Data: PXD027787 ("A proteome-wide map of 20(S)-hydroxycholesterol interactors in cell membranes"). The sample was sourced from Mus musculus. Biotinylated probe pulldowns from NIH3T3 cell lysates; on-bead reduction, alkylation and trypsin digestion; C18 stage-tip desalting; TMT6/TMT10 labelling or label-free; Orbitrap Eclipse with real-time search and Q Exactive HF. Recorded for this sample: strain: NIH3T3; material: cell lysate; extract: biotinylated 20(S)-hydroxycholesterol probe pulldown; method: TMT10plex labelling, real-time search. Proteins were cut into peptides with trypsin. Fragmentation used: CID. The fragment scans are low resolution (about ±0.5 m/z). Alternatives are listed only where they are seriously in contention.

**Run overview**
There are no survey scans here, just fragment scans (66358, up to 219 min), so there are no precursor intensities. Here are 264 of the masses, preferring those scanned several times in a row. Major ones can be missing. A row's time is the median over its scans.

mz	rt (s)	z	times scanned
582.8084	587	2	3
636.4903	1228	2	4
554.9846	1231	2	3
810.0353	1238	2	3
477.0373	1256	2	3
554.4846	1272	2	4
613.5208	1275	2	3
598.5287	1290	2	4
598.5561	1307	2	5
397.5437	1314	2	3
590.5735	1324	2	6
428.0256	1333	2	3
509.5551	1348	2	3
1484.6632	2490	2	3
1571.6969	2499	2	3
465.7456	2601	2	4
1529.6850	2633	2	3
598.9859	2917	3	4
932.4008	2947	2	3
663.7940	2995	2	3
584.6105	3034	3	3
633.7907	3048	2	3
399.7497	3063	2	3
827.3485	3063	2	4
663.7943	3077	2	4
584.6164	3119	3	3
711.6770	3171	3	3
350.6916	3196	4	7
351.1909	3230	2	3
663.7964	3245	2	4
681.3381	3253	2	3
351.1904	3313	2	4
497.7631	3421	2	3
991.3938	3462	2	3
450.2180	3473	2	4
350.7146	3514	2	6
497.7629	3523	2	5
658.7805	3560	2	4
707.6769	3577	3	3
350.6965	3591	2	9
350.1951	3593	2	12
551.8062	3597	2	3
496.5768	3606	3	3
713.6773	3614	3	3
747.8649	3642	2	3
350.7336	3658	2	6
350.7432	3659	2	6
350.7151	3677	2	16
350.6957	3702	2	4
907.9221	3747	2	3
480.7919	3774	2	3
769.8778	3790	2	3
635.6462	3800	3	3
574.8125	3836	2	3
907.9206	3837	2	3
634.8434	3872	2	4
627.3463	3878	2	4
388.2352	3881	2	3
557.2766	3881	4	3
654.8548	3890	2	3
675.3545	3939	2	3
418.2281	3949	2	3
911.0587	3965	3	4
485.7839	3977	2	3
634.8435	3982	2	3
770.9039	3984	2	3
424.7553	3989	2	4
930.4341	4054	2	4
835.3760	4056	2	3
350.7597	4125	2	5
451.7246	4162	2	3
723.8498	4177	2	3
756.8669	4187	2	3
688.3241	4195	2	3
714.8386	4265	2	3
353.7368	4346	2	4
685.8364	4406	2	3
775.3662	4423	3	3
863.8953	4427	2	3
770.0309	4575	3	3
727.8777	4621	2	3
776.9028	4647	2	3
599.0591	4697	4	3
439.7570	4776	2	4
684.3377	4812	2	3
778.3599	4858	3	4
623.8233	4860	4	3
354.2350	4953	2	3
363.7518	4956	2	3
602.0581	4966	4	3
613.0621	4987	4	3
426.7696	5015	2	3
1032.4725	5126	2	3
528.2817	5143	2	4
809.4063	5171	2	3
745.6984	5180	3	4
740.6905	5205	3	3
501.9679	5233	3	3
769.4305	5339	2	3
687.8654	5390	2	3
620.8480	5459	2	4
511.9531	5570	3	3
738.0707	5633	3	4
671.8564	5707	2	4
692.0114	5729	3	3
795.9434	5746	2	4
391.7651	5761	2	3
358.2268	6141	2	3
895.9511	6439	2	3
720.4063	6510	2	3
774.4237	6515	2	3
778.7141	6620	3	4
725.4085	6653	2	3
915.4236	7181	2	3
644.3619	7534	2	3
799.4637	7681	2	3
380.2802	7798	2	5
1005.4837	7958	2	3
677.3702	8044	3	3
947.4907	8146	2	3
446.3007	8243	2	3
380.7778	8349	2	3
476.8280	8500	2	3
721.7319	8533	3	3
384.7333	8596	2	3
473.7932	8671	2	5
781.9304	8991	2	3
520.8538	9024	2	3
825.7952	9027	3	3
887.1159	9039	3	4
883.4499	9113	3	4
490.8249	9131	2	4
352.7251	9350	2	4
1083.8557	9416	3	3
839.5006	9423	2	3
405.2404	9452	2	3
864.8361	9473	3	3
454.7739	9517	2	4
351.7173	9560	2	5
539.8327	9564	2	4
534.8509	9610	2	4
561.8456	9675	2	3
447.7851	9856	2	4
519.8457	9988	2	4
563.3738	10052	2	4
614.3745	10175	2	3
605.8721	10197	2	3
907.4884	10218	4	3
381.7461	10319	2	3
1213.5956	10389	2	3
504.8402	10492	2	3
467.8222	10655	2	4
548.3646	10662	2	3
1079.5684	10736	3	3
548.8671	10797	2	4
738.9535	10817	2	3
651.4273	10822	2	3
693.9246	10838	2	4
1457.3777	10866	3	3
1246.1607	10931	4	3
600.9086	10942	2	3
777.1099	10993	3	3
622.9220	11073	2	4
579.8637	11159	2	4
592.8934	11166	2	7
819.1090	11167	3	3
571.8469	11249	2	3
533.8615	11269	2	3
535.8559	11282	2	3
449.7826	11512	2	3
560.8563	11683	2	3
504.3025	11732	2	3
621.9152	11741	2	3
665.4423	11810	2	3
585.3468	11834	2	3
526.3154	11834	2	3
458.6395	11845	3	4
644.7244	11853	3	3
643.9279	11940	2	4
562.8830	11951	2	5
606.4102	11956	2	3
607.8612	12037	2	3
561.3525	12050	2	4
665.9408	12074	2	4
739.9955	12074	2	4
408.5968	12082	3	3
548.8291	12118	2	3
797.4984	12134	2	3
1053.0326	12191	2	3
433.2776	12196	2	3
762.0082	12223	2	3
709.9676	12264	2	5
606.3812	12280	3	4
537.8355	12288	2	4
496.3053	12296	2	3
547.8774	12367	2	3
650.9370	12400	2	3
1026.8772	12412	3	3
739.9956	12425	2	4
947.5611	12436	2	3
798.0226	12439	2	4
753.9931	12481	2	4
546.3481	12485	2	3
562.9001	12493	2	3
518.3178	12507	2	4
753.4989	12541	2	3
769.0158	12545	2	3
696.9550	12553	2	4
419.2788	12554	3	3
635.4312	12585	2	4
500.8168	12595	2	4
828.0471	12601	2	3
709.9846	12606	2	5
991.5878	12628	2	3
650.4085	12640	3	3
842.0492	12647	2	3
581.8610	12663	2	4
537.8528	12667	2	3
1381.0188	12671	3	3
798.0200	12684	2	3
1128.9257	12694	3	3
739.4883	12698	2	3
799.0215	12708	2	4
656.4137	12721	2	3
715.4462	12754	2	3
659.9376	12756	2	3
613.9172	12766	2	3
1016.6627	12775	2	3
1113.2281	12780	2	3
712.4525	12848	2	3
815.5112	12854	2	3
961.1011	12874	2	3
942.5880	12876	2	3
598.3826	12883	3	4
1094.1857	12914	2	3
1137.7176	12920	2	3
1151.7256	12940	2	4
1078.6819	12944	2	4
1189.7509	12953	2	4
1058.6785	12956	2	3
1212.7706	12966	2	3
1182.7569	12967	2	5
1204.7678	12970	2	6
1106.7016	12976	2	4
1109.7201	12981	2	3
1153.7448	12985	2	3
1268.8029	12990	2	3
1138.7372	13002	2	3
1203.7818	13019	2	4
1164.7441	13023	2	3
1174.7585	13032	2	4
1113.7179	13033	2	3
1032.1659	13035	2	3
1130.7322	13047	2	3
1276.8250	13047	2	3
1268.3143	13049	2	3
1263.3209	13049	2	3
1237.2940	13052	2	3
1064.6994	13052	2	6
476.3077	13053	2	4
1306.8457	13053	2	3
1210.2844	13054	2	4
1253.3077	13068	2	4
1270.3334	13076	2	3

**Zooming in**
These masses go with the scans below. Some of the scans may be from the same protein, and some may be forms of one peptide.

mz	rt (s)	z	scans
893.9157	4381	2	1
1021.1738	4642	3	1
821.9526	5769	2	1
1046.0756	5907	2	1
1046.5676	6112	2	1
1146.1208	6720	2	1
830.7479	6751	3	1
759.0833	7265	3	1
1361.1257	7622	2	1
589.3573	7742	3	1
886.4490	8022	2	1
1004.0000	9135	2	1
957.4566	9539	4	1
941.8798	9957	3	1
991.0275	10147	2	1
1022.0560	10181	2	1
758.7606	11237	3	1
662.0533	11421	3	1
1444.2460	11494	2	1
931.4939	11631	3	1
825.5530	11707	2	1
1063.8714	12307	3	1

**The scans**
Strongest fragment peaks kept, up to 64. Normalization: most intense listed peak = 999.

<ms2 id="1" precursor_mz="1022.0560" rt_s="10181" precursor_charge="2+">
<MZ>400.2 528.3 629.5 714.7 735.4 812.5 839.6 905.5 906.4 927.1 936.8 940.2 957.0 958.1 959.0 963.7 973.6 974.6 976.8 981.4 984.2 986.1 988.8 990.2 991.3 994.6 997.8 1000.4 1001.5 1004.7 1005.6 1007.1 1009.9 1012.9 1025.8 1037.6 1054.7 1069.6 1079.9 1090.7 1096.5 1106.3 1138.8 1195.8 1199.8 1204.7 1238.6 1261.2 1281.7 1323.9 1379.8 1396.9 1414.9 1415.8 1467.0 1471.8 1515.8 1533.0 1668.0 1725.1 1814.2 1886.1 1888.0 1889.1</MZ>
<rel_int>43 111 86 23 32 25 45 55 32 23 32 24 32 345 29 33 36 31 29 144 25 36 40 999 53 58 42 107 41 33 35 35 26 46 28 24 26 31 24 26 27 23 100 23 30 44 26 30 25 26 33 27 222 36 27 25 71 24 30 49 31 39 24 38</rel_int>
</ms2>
Leading candidate: (tmt)-GLQTPLWIGLASEEGSR
Probability correct: 99%
Runners-up: -
Peaks accounted for: 735.4 -> y7 | 905.5 -> y9 | 1204.7 -> y11 | 1414.9 -> y13 | 1515.8 -> y14 | 400.2 -> b2 | 528.3 -> b3 | 629.5 -> b4 | 839.6 -> b6 | 1025.8 -> b7 | 1138.8 -> b8 | 1195.8 -> b9 | 1379.8 -> b11 | 1467.0 -> b12 | 1725.1 -> b14 | 1396.9 -> y13-H2O | 906.4 -> y9 isotope | 1415.8 -> y13 isotope

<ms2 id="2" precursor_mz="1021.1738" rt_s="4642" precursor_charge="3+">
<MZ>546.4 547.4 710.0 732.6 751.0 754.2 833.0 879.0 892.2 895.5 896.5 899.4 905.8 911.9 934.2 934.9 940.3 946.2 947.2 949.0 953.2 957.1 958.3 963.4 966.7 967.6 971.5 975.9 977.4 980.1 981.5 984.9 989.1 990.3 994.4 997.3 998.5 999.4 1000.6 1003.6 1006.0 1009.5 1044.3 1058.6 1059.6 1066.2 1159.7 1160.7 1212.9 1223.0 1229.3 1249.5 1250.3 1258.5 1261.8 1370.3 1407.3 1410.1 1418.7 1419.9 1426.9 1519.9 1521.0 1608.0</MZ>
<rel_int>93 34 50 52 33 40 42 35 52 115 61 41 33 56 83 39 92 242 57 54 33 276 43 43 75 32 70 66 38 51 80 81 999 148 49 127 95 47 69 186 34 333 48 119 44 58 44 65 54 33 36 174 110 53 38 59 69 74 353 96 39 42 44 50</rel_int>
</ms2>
Leading candidate: no peptide assigned

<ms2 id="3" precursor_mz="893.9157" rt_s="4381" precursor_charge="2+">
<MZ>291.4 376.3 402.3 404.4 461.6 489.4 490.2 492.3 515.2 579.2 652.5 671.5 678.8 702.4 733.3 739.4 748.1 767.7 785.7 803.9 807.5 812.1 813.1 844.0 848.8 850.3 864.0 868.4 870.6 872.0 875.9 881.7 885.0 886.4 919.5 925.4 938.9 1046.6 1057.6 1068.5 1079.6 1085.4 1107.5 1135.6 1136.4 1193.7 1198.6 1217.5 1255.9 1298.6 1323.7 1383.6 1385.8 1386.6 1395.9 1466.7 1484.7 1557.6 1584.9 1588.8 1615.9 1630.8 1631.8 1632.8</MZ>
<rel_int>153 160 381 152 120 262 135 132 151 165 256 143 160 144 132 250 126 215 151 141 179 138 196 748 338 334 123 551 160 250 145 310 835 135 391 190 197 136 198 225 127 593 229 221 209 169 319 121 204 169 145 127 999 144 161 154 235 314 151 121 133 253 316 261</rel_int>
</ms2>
Leading candidate: (tmt)-GDSYSEGC(cam)LGQTGAR
Probability correct: 99%
Runners-up: -
Peaks accounted for: 404.4 -> y4 | 702.4 -> y7 | 919.5 -> y9 | 1135.6 -> y11 | 1298.6 -> y12 | 1385.8 -> y13 | 402.3 -> b2 | 489.4 -> b3 | 652.5 -> b4 | 739.4 -> b5 | 868.4 -> b6 | 925.4 -> b7 | 1085.4 -> b8 | 1198.6 -> b9 | 1383.6 -> b11 | 1484.7 -> b12 | 1466.7 -> b12-H2O | 885.0 -> precursor-H2O^2+ | 1386.6 -> y13 isotope

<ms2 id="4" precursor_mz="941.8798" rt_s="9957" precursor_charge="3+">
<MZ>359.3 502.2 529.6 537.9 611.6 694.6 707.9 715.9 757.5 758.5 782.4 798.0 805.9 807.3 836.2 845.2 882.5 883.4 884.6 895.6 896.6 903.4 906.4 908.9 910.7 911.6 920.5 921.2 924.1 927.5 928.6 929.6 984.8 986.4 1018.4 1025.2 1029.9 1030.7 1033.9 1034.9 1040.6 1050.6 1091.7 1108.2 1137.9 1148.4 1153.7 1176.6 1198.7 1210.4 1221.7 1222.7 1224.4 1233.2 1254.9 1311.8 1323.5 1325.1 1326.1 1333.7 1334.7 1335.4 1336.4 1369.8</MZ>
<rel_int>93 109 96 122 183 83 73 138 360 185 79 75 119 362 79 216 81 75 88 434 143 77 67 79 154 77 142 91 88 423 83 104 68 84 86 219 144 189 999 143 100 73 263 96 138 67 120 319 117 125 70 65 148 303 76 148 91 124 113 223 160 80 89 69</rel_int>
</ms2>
Leading candidate: (tmt)-ELGIDGLIITNTTVSRPVGLQ(deam)GALR
Probability correct: 50%
Runners-up: (tmt)-ELGIDGLIITN(deam)TTVSRPVGLQGALR, probability 25%
The fragments leave the site open.
Peaks accounted for (top candidate): 836.2 -> y16^2+ | 1033.9 -> y20^2+ | 1091.7 -> y21^2+ | 1148.4 -> y22^2+ | 1176.6 -> y23^2+ | 757.5 -> b5 | 927.5 -> b7 | 1040.6 -> b8 | 1153.7 -> b9 | 1254.9 -> b10 | 1325.1 -> b24^2+ | 1050.6 -> y10-NH3 | 359.3 -> y3 or b1 | 1224.4 -> b22-H2O^2+ or y24-H2O^2+ | 1233.2 -> y24^2+ or b22^2+ | 758.5 -> b5 isotope | 928.6 -> b7 isotope

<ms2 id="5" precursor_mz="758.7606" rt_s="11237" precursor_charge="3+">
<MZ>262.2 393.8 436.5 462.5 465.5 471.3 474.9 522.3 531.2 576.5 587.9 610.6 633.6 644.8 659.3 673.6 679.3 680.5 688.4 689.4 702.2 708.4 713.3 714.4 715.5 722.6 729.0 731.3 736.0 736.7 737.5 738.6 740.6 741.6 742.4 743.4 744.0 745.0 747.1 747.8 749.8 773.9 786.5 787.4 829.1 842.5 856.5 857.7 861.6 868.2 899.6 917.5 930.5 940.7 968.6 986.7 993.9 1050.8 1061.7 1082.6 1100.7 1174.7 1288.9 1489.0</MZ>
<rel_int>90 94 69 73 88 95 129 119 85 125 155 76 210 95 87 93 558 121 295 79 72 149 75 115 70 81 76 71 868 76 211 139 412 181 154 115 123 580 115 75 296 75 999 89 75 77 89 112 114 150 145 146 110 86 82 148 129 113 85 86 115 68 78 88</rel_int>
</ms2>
Leading candidate: (tmt)-LFQENSLLNSLPLNSLSR
Probability correct: 99%
Runners-up: -
Peaks accounted for: 262.2 -> y2 | 576.5 -> y5 | 786.5 -> y7 | 393.8 -> y7^2+ | 899.6 -> y8 | 986.7 -> y9 | 1100.7 -> y10 | 829.1 -> y15^2+ | 861.6 -> b5 | 1061.7 -> b7 | 1174.7 -> b8 | 1288.9 -> b9 | 688.4 -> b10^2+ | 1489.0 -> b11 | 745.0 -> b11^2+ | 1050.8 -> b17^2+ | 930.5 -> b6-H2O | 679.3 -> b10-H2O^2+ | 736.0 -> b11-H2O^2+ | 787.4 -> y7 isotope

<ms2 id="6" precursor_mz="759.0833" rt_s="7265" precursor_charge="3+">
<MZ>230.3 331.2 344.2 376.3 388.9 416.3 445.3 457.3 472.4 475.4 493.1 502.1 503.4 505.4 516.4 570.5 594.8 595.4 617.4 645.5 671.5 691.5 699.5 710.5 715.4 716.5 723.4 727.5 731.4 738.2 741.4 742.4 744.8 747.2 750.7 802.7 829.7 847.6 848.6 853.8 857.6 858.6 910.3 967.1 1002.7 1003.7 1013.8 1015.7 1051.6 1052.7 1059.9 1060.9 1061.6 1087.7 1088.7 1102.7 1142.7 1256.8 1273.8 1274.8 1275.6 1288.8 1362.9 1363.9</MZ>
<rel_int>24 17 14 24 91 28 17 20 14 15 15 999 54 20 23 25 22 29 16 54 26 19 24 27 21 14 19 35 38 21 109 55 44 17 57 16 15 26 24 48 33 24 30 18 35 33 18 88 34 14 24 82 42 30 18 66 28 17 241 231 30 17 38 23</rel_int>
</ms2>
Leading candidate: (tmt)-NLLTGETEADPEMIK(tmt)R
Probability correct: 99%
Runners-up: -
Peaks accounted for: 645.5 -> y3 | 388.9 -> y4^2+ | 1002.7 -> y6 | 502.1 -> y6^2+ | 594.8 -> y8^2+ | 910.3 -> y14^2+ | 344.2 -> b1 | 457.3 -> b2 | 570.5 -> b3 | 671.5 -> b4 | 857.6 -> b6 | 1087.7 -> b8 | 1273.8 -> b10 | 750.7 -> b12^2+ | 741.4 -> b12-H2O^2+ | 1088.7 -> b8 isotope | 1274.8 -> b10 isotope

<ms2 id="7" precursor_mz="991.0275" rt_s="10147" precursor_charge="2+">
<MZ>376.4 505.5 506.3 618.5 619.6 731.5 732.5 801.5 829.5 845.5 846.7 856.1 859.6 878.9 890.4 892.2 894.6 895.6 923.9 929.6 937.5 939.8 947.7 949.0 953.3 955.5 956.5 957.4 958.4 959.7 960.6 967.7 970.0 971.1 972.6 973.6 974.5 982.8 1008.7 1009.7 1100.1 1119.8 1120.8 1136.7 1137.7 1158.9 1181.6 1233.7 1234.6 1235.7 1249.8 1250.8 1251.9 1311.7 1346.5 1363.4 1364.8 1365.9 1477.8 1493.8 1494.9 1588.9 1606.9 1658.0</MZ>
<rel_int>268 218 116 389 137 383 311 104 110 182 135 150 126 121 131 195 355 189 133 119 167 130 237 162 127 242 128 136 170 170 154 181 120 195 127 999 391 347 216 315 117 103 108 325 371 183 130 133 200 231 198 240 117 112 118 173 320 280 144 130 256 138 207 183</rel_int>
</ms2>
Leading candidate: GPGIYEDLQNYILEK(tmt)
Probability correct: 99%
Runners-up: -
Peaks accounted for: 376.4 -> y1 | 505.5 -> y2 | 618.5 -> y3 | 731.5 -> y4 | 894.6 -> y5 | 1008.7 -> y6 | 1136.7 -> y7 | 1249.8 -> y8 | 1364.8 -> y9 | 1493.8 -> y10 | 845.5 -> b8 | 973.6 -> b9 | 955.5 -> b9-H2O | 1233.7 -> b11-NH3 | 1588.9 -> b14-NH3 | 619.6 -> y3 isotope | 895.6 -> y5 isotope | 974.5 -> b9 isotope | 1365.9 -> y9 isotope

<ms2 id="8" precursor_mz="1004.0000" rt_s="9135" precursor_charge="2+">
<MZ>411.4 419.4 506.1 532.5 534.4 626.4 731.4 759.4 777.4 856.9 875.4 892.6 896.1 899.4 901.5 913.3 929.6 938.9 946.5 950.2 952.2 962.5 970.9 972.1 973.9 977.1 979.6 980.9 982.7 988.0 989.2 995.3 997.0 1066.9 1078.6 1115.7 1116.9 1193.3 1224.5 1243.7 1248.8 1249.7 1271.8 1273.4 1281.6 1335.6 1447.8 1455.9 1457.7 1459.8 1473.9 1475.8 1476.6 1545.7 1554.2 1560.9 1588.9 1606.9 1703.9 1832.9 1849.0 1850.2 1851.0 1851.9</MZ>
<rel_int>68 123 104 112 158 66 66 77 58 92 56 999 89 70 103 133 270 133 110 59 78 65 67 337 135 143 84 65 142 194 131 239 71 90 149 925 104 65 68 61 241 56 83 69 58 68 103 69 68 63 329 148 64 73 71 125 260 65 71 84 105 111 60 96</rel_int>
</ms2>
Leading candidate: (tmt)-GSC(cam)PQGLADSSWIPFR
Probability correct: 90%
Runners-up: -
Peaks accounted for: 419.4 -> y3 | 532.5 -> y4 | 892.6 -> y7 | 1078.6 -> y9 | 1248.8 -> y11 | 1473.9 -> y13 | 534.4 -> b3 | 759.4 -> b5 | 929.6 -> b7 | 1115.7 -> b9 | 1475.8 -> b12 | 1588.9 -> b13 | 1832.9 -> b15 | 1455.9 -> y13-H2O | 1703.9 -> y15-NH3 | 982.7 -> b8-H2O | 1271.8 -> b11-H2O | 1457.7 -> b12-H2O | 731.4 -> a5 | 901.5 -> a7 | 1447.8 -> a12 | 1560.9 -> a13 | 995.3 -> precursor-H2O^2+ | 1249.7 -> y11 isotope | 1476.6 -> b12 isotope

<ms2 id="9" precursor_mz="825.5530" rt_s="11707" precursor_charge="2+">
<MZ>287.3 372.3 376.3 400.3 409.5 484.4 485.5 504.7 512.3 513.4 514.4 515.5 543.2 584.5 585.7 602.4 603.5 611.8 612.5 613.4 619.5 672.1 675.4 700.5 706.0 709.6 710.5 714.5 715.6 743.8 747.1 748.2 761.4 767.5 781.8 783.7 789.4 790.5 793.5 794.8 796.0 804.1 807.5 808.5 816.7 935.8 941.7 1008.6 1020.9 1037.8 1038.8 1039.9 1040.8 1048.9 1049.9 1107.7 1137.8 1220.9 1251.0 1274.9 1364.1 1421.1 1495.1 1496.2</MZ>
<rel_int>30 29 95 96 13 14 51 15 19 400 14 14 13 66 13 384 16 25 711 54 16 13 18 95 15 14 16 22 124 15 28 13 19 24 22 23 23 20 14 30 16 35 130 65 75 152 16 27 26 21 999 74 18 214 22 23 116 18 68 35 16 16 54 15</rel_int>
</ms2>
Leading candidate: (tmt)-GLLVPILLPEK(tmt)
Probability correct: 99%
Runners-up: -
Peaks accounted for: 376.3 -> y1 | 602.4 -> y3 | 715.6 -> y4 | 1038.8 -> y7 | 1137.8 -> y8 | 1251.0 -> y9 | 287.3 -> b1 | 400.3 -> b2 | 513.4 -> b3 | 612.5 -> b4 | 709.6 -> b5 | 935.8 -> b7 | 1048.9 -> b8 | 1274.9 -> b10 | 372.3 -> a2 | 485.5 -> a3 | 816.7 -> precursor-H2O^2+ | 514.4 -> b3 isotope | 603.5 -> y3 isotope | 613.4 -> b4 isotope | 1039.9 -> y7 isotope | 1049.9 -> b8 isotope

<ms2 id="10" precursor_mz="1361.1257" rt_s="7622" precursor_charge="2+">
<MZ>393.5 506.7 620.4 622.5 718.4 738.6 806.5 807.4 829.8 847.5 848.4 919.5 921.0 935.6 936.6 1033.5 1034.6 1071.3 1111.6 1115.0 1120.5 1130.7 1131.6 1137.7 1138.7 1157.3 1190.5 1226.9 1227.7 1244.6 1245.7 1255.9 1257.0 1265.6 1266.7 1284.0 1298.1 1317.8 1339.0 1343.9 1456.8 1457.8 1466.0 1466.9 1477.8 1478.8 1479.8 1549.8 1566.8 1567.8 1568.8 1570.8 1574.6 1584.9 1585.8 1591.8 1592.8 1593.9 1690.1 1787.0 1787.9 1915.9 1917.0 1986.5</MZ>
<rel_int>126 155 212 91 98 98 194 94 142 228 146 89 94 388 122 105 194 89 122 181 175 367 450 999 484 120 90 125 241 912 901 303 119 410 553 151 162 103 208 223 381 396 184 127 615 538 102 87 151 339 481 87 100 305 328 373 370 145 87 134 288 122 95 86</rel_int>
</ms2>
Leading candidate: (tmt)-YLNWESDQPDNPGEENC(cam)GVIR
Probability correct: 99%
Runners-up: -
Peaks accounted for: 718.4 -> y6 | 847.5 -> y7 | 1033.5 -> y9 | 1130.7 -> y10 | 1244.6 -> y11 | 1456.8 -> y13 | 1584.9 -> y14 | 1787.0 -> y16 | 1915.9 -> y17 | 393.5 -> b1 | 506.7 -> b2 | 620.4 -> b3 | 806.5 -> b4 | 935.6 -> b5 | 1137.7 -> b7 | 1265.6 -> b8 | 1477.8 -> b10 | 1591.8 -> b11 | 1227.7 -> y11-NH3 | 1566.8 -> y14-H2O | 1120.5 -> b7-NH3 | 807.4 -> b4 isotope | 848.4 -> y7 isotope | 936.6 -> b5 isotope | 1138.7 -> b7 isotope | 1245.7 -> y11 isotope | 1457.8 -> y13 isotope | 1478.8 -> b10 isotope | 1585.8 -> y14 isotope | 1592.8 -> b11 isotope | 1917.0 -> y17 isotope

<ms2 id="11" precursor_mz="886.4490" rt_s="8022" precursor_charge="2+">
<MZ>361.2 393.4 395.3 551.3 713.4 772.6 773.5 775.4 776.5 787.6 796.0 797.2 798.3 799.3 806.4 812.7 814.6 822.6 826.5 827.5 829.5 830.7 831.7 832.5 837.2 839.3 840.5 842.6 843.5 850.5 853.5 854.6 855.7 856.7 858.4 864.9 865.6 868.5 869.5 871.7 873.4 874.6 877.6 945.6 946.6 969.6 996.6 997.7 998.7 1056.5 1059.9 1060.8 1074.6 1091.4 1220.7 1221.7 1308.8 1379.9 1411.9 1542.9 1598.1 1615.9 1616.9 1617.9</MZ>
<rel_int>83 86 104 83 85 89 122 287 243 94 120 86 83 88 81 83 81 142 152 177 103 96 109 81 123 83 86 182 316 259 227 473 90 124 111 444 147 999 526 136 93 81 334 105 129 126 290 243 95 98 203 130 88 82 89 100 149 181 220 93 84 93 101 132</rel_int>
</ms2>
Leading candidate: (tmt)-YASFQ(deam)GIPSTEWR
Probability correct: 80%
Runners-up: -
Peaks accounted for: 361.2 -> y2 | 775.4 -> y6 | 945.6 -> y8 | 1074.6 -> y9 | 1221.7 -> y10 | 1308.8 -> y11 | 1379.9 -> y12 | 393.4 -> b1 | 551.3 -> b3 | 827.5 -> b5 | 1411.9 -> b11 | 969.6 -> a7 | 877.6 -> precursor-H2O^2+

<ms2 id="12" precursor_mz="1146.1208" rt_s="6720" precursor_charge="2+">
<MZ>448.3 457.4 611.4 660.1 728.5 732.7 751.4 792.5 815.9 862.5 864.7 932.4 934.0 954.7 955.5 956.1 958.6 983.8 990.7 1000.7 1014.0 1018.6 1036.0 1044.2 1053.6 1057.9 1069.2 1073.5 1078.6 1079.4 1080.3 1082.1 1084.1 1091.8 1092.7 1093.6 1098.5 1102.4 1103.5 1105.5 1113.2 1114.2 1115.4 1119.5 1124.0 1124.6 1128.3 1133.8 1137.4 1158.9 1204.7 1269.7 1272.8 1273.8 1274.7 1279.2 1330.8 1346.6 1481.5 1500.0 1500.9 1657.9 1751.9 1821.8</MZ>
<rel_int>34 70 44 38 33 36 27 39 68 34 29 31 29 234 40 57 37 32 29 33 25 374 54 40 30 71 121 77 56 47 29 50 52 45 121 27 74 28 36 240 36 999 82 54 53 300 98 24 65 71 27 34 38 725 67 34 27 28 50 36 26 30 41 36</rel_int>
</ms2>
Against scan 6, this peptide measures about 16.00 Da heavier. Shared peaks include that scan's b2 and b10. Moved by the same mass: that scan's y6 to 1018.6.
Leading candidate: (tmt)-NLLTGETEADPEM(ox)IK(tmt)R
Probability correct: 90%
Runners-up: -
Peaks accounted for: 792.5 -> y4 | 1018.6 -> y6 | 1133.8 -> y7 | 1204.7 -> y8 | 457.4 -> b2 | 728.5 -> b5 | 958.6 -> b7 | 1273.8 -> b10 | 1500.0 -> b12 | 1000.7 -> y6-H2O | 1274.7 -> b10 isotope | 1500.9 -> b12 isotope

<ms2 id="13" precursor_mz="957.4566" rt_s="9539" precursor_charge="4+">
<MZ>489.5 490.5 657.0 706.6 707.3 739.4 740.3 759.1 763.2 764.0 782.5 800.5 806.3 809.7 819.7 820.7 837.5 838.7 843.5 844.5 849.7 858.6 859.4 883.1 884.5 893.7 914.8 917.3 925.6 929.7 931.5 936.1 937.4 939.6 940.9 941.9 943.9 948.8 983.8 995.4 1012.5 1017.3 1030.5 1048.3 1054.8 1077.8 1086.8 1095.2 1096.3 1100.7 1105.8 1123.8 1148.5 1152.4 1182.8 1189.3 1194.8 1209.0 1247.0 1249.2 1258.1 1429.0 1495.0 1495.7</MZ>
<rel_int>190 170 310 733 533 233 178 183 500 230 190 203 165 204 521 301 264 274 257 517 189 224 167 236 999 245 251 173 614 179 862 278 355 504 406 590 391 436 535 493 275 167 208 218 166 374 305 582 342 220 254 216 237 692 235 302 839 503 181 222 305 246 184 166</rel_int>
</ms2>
Leading candidate: unidentified

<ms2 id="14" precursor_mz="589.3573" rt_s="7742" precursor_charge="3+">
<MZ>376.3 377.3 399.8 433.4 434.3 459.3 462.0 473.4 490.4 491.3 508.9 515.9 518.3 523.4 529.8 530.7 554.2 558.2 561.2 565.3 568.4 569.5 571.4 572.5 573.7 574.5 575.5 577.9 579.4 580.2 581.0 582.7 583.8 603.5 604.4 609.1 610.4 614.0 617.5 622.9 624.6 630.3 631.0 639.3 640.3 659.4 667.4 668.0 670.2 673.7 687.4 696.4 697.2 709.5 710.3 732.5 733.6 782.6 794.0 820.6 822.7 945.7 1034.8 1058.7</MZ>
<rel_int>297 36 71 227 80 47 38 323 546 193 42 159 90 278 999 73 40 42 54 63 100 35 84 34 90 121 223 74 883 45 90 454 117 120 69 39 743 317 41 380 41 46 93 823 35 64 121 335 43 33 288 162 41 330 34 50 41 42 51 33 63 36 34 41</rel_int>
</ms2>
Leading candidate: (tmt)-AELIHQIEINK(tmt)
Probability correct: 90%
Runners-up: -
Peaks accounted for: 376.3 -> y1 | 490.4 -> y2 | 603.5 -> y3 | 732.5 -> y4 | 1034.8 -> b7 | 518.3 -> b7^2+ | 582.7 -> b8^2+ | 639.3 -> b9^2+ | 696.4 -> b10^2+ | 573.7 -> b8-H2O^2+ or b8-NH3^2+ | 377.3 -> y1 isotope | 491.3 -> y2 isotope

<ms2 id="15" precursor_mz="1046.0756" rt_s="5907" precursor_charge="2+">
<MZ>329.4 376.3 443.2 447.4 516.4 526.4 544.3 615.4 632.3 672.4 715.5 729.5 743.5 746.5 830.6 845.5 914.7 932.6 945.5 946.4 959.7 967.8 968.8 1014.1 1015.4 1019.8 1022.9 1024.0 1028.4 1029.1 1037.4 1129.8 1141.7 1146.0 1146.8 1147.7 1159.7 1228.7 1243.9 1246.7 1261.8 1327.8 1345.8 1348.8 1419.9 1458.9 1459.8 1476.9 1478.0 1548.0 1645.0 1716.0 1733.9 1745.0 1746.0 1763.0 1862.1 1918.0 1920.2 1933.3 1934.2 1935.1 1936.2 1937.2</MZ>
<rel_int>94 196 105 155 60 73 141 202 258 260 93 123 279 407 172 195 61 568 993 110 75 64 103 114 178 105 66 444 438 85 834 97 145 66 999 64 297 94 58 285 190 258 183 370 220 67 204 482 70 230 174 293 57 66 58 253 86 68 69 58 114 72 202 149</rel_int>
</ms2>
Leading candidate: (tmt)-VNTAGASDTLSVNGQAK(tmt)
Probability correct: 99%
Runners-up: -
Peaks accounted for: 376.3 -> y1 | 447.4 -> y2 | 632.3 -> y4 | 746.5 -> y5 | 845.5 -> y6 | 932.6 -> y7 | 1146.8 -> y9 | 1261.8 -> y10 | 1348.8 -> y11 | 1419.9 -> y12 | 1476.9 -> y13 | 1548.0 -> y14 | 1763.0 -> y16 | 329.4 -> b1 | 544.3 -> b3 | 615.4 -> b4 | 672.4 -> b5 | 743.5 -> b6 | 830.6 -> b7 | 945.5 -> b8 | 1159.7 -> b10 | 1246.7 -> b11 | 1345.8 -> b12 | 1459.8 -> b13 | 1645.0 -> b15 | 1716.0 -> b16 | 729.5 -> y5-NH3 | 914.7 -> y7-H2O | 1243.9 -> y10-H2O | 1458.9 -> y13-H2O | 1745.0 -> y16-H2O | 526.4 -> b3-H2O | 1141.7 -> b10-H2O | 1228.7 -> b11-H2O | 1327.8 -> b12-H2O | 516.4 -> a3 | 715.5 -> a6 | 1037.4 -> precursor-H2O^2+ | 946.4 -> b8 isotope | 1147.7 -> y9 isotope | 1478.0 -> y13 isotope

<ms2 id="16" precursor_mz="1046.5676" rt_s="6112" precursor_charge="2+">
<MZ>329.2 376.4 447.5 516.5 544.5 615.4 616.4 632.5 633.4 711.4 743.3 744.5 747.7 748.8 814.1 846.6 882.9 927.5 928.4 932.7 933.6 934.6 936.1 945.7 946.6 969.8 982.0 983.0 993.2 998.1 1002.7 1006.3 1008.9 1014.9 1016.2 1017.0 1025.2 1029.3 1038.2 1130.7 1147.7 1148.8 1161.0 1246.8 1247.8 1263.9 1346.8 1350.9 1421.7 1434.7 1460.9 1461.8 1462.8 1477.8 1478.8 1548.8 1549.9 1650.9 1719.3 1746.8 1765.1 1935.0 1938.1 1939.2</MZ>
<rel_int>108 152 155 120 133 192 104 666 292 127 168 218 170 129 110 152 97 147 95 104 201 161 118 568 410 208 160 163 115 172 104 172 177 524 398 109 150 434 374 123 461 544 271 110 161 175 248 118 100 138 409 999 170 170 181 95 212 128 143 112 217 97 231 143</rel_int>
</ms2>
Relative to scan 15, the neutral mass is about 0.98 Da heavier. The peaks in common include scan 15's b1, b3, b4, b8, b11, y1, y2 and y4.
Leading candidate: (tmt)-VNTAGASDTLSVN(deam)GQAK(tmt)
Probability correct: 95%
Runners-up: -
Peaks accounted for: 376.4 -> y1 | 447.5 -> y2 | 632.5 -> y4 | 747.7 -> y5 | 846.6 -> y6 | 933.6 -> y7 | 1147.7 -> y9 | 1477.8 -> y13 | 1548.8 -> y14 | 329.2 -> b1 | 544.5 -> b3 | 615.4 -> b4 | 945.7 -> b8 | 1246.8 -> b11 | 1460.9 -> b13 | 1130.7 -> y9-NH3 | 927.5 -> b8-H2O | 516.5 -> a3 | 633.4 -> y4 isotope | 928.4 -> b8-H2O isotope | 946.6 -> b8 isotope | 1478.8 -> y13 isotope

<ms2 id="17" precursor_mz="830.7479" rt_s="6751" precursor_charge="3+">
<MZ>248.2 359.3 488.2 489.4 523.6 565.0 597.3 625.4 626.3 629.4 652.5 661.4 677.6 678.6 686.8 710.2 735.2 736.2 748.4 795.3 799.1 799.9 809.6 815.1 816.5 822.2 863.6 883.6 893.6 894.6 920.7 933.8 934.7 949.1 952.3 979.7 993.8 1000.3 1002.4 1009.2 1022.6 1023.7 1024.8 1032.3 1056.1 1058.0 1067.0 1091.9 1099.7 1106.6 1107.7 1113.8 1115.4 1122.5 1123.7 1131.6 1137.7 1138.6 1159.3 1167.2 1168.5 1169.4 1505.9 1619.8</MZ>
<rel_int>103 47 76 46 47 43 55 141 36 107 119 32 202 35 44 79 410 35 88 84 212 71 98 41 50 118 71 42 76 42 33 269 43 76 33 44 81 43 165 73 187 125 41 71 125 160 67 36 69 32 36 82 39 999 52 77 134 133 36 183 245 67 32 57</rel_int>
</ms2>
Leading candidate: unidentified

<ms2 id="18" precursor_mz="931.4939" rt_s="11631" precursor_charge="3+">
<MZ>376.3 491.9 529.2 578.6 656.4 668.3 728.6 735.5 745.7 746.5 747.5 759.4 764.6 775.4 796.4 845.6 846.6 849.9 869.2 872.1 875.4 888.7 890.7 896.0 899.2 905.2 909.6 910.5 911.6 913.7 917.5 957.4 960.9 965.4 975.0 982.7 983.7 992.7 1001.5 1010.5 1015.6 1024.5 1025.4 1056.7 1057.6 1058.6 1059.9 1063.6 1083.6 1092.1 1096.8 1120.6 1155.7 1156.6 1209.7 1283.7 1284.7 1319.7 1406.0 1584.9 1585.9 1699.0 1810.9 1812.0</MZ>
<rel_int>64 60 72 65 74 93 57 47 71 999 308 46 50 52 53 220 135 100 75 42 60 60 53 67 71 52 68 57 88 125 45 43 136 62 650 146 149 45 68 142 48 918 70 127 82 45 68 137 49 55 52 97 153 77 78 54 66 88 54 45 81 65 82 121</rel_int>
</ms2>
Leading candidate: (tmt)-C(cam)YDQLFVQWDLLHVPC(cam)LK(tmt)
Probability correct: 99%
Runners-up: -
Peaks accounted for: 376.3 -> y1 | 746.5 -> y4 | 845.6 -> y5 | 982.7 -> y6 | 491.9 -> y6^2+ | 869.2 -> y12^2+ | 1120.6 -> y16^2+ | 668.3 -> b3 | 796.4 -> b4 | 909.6 -> b5 | 1056.7 -> b6 | 1155.7 -> b7 | 1283.7 -> b8 | 735.5 -> b9^2+ | 1584.9 -> b10 | 1810.9 -> b12 | 975.0 -> b13^2+ | 1024.5 -> b14^2+ | 728.6 -> y4-H2O | 1063.6 -> y15^2+ or b15-H2O^2+ | 747.5 -> y4 isotope | 846.6 -> y5 isotope | 1057.6 -> b6 isotope | 1156.6 -> b7 isotope

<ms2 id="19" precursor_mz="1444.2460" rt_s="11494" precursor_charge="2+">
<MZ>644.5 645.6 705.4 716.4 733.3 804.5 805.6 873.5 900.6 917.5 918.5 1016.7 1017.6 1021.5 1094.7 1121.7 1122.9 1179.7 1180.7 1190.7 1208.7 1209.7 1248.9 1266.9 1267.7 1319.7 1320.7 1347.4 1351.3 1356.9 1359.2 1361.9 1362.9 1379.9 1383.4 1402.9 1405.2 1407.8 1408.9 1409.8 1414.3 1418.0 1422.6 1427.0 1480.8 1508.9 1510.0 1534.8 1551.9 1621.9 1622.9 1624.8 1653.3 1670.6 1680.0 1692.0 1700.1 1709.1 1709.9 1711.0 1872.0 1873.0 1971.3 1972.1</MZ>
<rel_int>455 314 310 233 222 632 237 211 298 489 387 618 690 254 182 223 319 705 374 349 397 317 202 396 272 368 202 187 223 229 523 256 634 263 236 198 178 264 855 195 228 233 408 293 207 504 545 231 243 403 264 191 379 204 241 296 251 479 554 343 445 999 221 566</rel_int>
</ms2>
Leading candidate: (tmt)-NGQGFALVYSITAQSTFNDLQDLR
Probability correct: 99%
Runners-up: -
Peaks accounted for: 644.5 -> y5 | 873.5 -> y7 | 1121.7 -> y9 | 1208.7 -> y10 | 1407.8 -> y12 | 1508.9 -> y13 | 1621.9 -> y14 | 1709.1 -> y15 | 1872.0 -> y16 | 733.3 -> b5 | 804.5 -> b6 | 917.5 -> b7 | 1016.7 -> b8 | 1179.7 -> b9 | 1379.9 -> b11 | 1480.8 -> b12 | 1551.9 -> b13 | 1680.0 -> b14 | 1692.0 -> y15-NH3 | 716.4 -> b5-NH3 | 900.6 -> b7-NH3 | 1361.9 -> b11-H2O | 1534.8 -> b13-NH3 | 805.6 -> b6 isotope | 1180.7 -> b9 isotope | 1209.7 -> y10 isotope | 1510.0 -> y13 isotope | 1622.9 -> y14 isotope | 1709.9 -> y15 isotope

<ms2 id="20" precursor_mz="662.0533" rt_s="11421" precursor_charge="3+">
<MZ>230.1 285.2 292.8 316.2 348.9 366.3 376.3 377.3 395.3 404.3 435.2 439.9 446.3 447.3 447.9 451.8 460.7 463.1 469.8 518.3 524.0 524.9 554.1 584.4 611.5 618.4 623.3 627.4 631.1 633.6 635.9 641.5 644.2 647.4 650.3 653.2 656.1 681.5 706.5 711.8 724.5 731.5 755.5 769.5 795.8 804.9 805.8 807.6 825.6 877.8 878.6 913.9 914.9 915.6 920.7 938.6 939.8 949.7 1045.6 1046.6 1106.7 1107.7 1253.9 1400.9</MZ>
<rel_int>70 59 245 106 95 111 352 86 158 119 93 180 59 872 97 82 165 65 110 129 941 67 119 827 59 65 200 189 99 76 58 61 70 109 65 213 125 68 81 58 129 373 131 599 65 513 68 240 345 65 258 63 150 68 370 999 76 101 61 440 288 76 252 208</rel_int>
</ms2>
Leading candidate: (tmt)-FFVTTLPAFFHAK(tmt)
Probability correct: 99%
Runners-up: -
Peaks accounted for: 376.3 -> y1 | 447.3 -> y2 | 584.4 -> y3 | 292.8 -> y3^2+ | 731.5 -> y4 | 366.3 -> y4^2+ | 878.6 -> y5 | 439.9 -> y5^2+ | 949.7 -> y6 | 1046.6 -> y7 | 524.0 -> y7^2+ | 631.1 -> y9^2+ | 681.5 -> y10^2+ | 623.3 -> b3 | 724.5 -> b4 | 825.6 -> b5 | 938.6 -> b6 | 469.8 -> b6^2+ | 518.3 -> b7^2+ | 1106.7 -> b8 | 554.1 -> b8^2+ | 1253.9 -> b9 | 627.4 -> b9^2+ | 1400.9 -> b10 | 769.5 -> b11^2+ | 706.5 -> b4-H2O | 807.6 -> b5-H2O | 618.4 -> b9-H2O^2+ | 804.9 -> b12^2+ or y12^2+ | 656.1 -> precursor-H2O^3+ | 939.8 -> b6 isotope | 1107.7 -> b8 isotope

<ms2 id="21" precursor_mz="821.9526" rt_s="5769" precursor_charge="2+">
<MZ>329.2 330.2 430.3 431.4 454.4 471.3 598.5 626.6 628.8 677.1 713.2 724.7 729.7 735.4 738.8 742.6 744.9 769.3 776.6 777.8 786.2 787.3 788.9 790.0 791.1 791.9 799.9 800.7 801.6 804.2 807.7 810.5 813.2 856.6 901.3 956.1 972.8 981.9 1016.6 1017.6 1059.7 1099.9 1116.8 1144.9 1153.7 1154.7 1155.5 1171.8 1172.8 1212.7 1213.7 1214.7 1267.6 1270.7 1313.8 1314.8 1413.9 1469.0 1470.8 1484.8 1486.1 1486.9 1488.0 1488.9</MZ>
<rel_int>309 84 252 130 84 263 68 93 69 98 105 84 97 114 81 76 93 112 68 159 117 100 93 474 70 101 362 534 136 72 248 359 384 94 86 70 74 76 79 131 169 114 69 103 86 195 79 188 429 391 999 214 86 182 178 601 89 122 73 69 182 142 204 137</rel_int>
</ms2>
Leading candidate: (tmt)-VTPVC(cam)N(deam)ASLPAQR
Probability correct: 60%
Runners-up: (tmt)-VTPVC(cam)NASLPAQR selected as M+1, probability 30%
Either deamidation, or the instrument picked a heavier isotope.
Peaks accounted for (top candidate): 471.3 -> y4 | 742.6 -> y7 | 1017.6 -> y9 | 1116.8 -> y10 | 1213.7 -> y11 | 1314.8 -> y12 | 329.2 -> b1 | 430.3 -> b2 | 626.6 -> b4 | 972.8 -> b7 | 1059.7 -> b8 | 1172.8 -> b9 | 1469.0 -> b12 | 454.4 -> y4-NH3 | 1154.7 -> b9-H2O | 598.5 -> a4 | 813.2 -> precursor-H2O^2+ | 1155.5 -> b9-H2O isotope | 1214.7 -> y11 isotope

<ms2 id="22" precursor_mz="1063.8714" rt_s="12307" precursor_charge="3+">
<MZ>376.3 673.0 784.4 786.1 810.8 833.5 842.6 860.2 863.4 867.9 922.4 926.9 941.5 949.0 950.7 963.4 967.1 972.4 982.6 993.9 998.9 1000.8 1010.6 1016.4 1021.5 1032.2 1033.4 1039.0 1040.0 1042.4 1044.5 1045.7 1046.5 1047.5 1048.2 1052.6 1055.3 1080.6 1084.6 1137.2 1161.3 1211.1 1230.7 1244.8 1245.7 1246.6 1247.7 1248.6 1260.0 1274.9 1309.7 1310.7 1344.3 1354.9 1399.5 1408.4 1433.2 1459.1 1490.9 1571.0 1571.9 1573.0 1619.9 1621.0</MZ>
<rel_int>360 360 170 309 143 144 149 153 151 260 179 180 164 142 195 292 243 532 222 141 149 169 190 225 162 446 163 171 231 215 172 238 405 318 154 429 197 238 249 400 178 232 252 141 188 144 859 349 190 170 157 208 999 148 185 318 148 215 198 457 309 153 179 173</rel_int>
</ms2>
Leading candidate: (tmt)-FDAVSGDYYPIIYFNDYWNLQK(tmt)
Probability correct: 90%
Runners-up: -
Peaks accounted for: 376.3 -> y1 | 1080.6 -> y6 | 1309.7 -> y8 | 1619.9 -> y10 | 972.4 -> y13^2+ | 1084.6 -> b8 | 1247.7 -> b9 | 673.0 -> b10^2+ | 1571.0 -> b12 | 786.1 -> b12^2+ | 867.9 -> b13^2+ | 1137.2 -> b17^2+ | 1046.5 -> b16-H2O^2+ | 1248.6 -> b9 isotope | 1571.9 -> b12 isotope | 1621.0 -> y10 isotope

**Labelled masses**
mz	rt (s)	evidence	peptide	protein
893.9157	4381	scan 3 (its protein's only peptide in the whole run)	(tmt)-GDSYSEGC(cam)LGQTGAR	Tmem50a (rests on one peptide)
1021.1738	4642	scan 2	unlabelled	-
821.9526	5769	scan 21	(tmt)-VTPVC(cam)N(deam)ASLPAQR (uncertain)	Mrc2
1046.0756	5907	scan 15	(tmt)-VNTAGASDTLSVNGQAK(tmt)	Acbd3
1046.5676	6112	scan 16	(tmt)-VNTAGASDTLSVN(deam)GQAK(tmt)	Acbd3
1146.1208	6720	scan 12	(tmt)-NLLTGETEADPEM(ox)IK(tmt)R	Clptm1
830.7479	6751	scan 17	unlabelled	-
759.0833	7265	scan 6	(tmt)-NLLTGETEADPEMIK(tmt)R	Clptm1
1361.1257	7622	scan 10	(tmt)-YLNWESDQPDNPGEENC(cam)GVIR	Mrc2
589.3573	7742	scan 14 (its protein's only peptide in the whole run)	(tmt)-AELIHQIEINK(tmt)	Cep290 (rests on one peptide)
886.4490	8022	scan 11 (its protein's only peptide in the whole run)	(tmt)-YASFQ(deam)GIPSTEWR (uncertain)	Lhfpl6, if the peptide is right (rests on one peptide)
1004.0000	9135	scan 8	(tmt)-GSC(cam)PQGLADSSWIPFR	Mrc2
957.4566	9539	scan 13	unlabelled	-
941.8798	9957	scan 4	(tmt)-ELGIDGLIITNTTVSRPVGLQ(deam)GALR (uncertain)	Dhodh, if the peptide is right
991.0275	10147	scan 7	GPGIYEDLQNYILEK(tmt)	Tmx4
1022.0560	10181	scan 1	(tmt)-GLQTPLWIGLASEEGSR	Mrc2
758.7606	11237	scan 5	(tmt)-LFQENSLLNSLPLNSLSR	Atp6ap2
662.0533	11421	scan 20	(tmt)-FFVTTLPAFFHAK(tmt)	Tmx4
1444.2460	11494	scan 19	(tmt)-NGQGFALVYSITAQSTFNDLQDLR	Rap1b (or a close relative)
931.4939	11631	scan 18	(tmt)-C(cam)YDQLFVQWDLLHVPC(cam)LK(tmt)	Mpdu1
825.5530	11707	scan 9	(tmt)-GLLVPILLPEK(tmt)	Mpdu1
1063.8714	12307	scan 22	(tmt)-FDAVSGDYYPIIYFNDYWNLQK(tmt)	Clptm1

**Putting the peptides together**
- Scans 1, 8, 10 and 21: 4 peptides of C-type mannose receptor 2 (Mrc2, Q64449). These scans cover residues 63-75, 318-338, 1177-1193 and 1257-1272 of its 1479 residues.
- Scans 6, 12 and 22: 2 peptides of Putative lipid scramblase CLPTM1 (Clptm1, Q8VBZ3). These scans cover residues 210-225 and 268-289 of its 664 residues.
- Scans 7 and 20: 2 peptides of Thioredoxin-related transmembrane protein 4 (Tmx4, Q8C0L0). These scans cover residues 99-111 and 120-134 of its 335 residues.
- Scans 9 and 18: 2 peptides of Mannose-P-dolichol utilization defect 1 protein (Mpdu1, Q9R0Q9). These scans cover residues 11-39 of its 247 residues.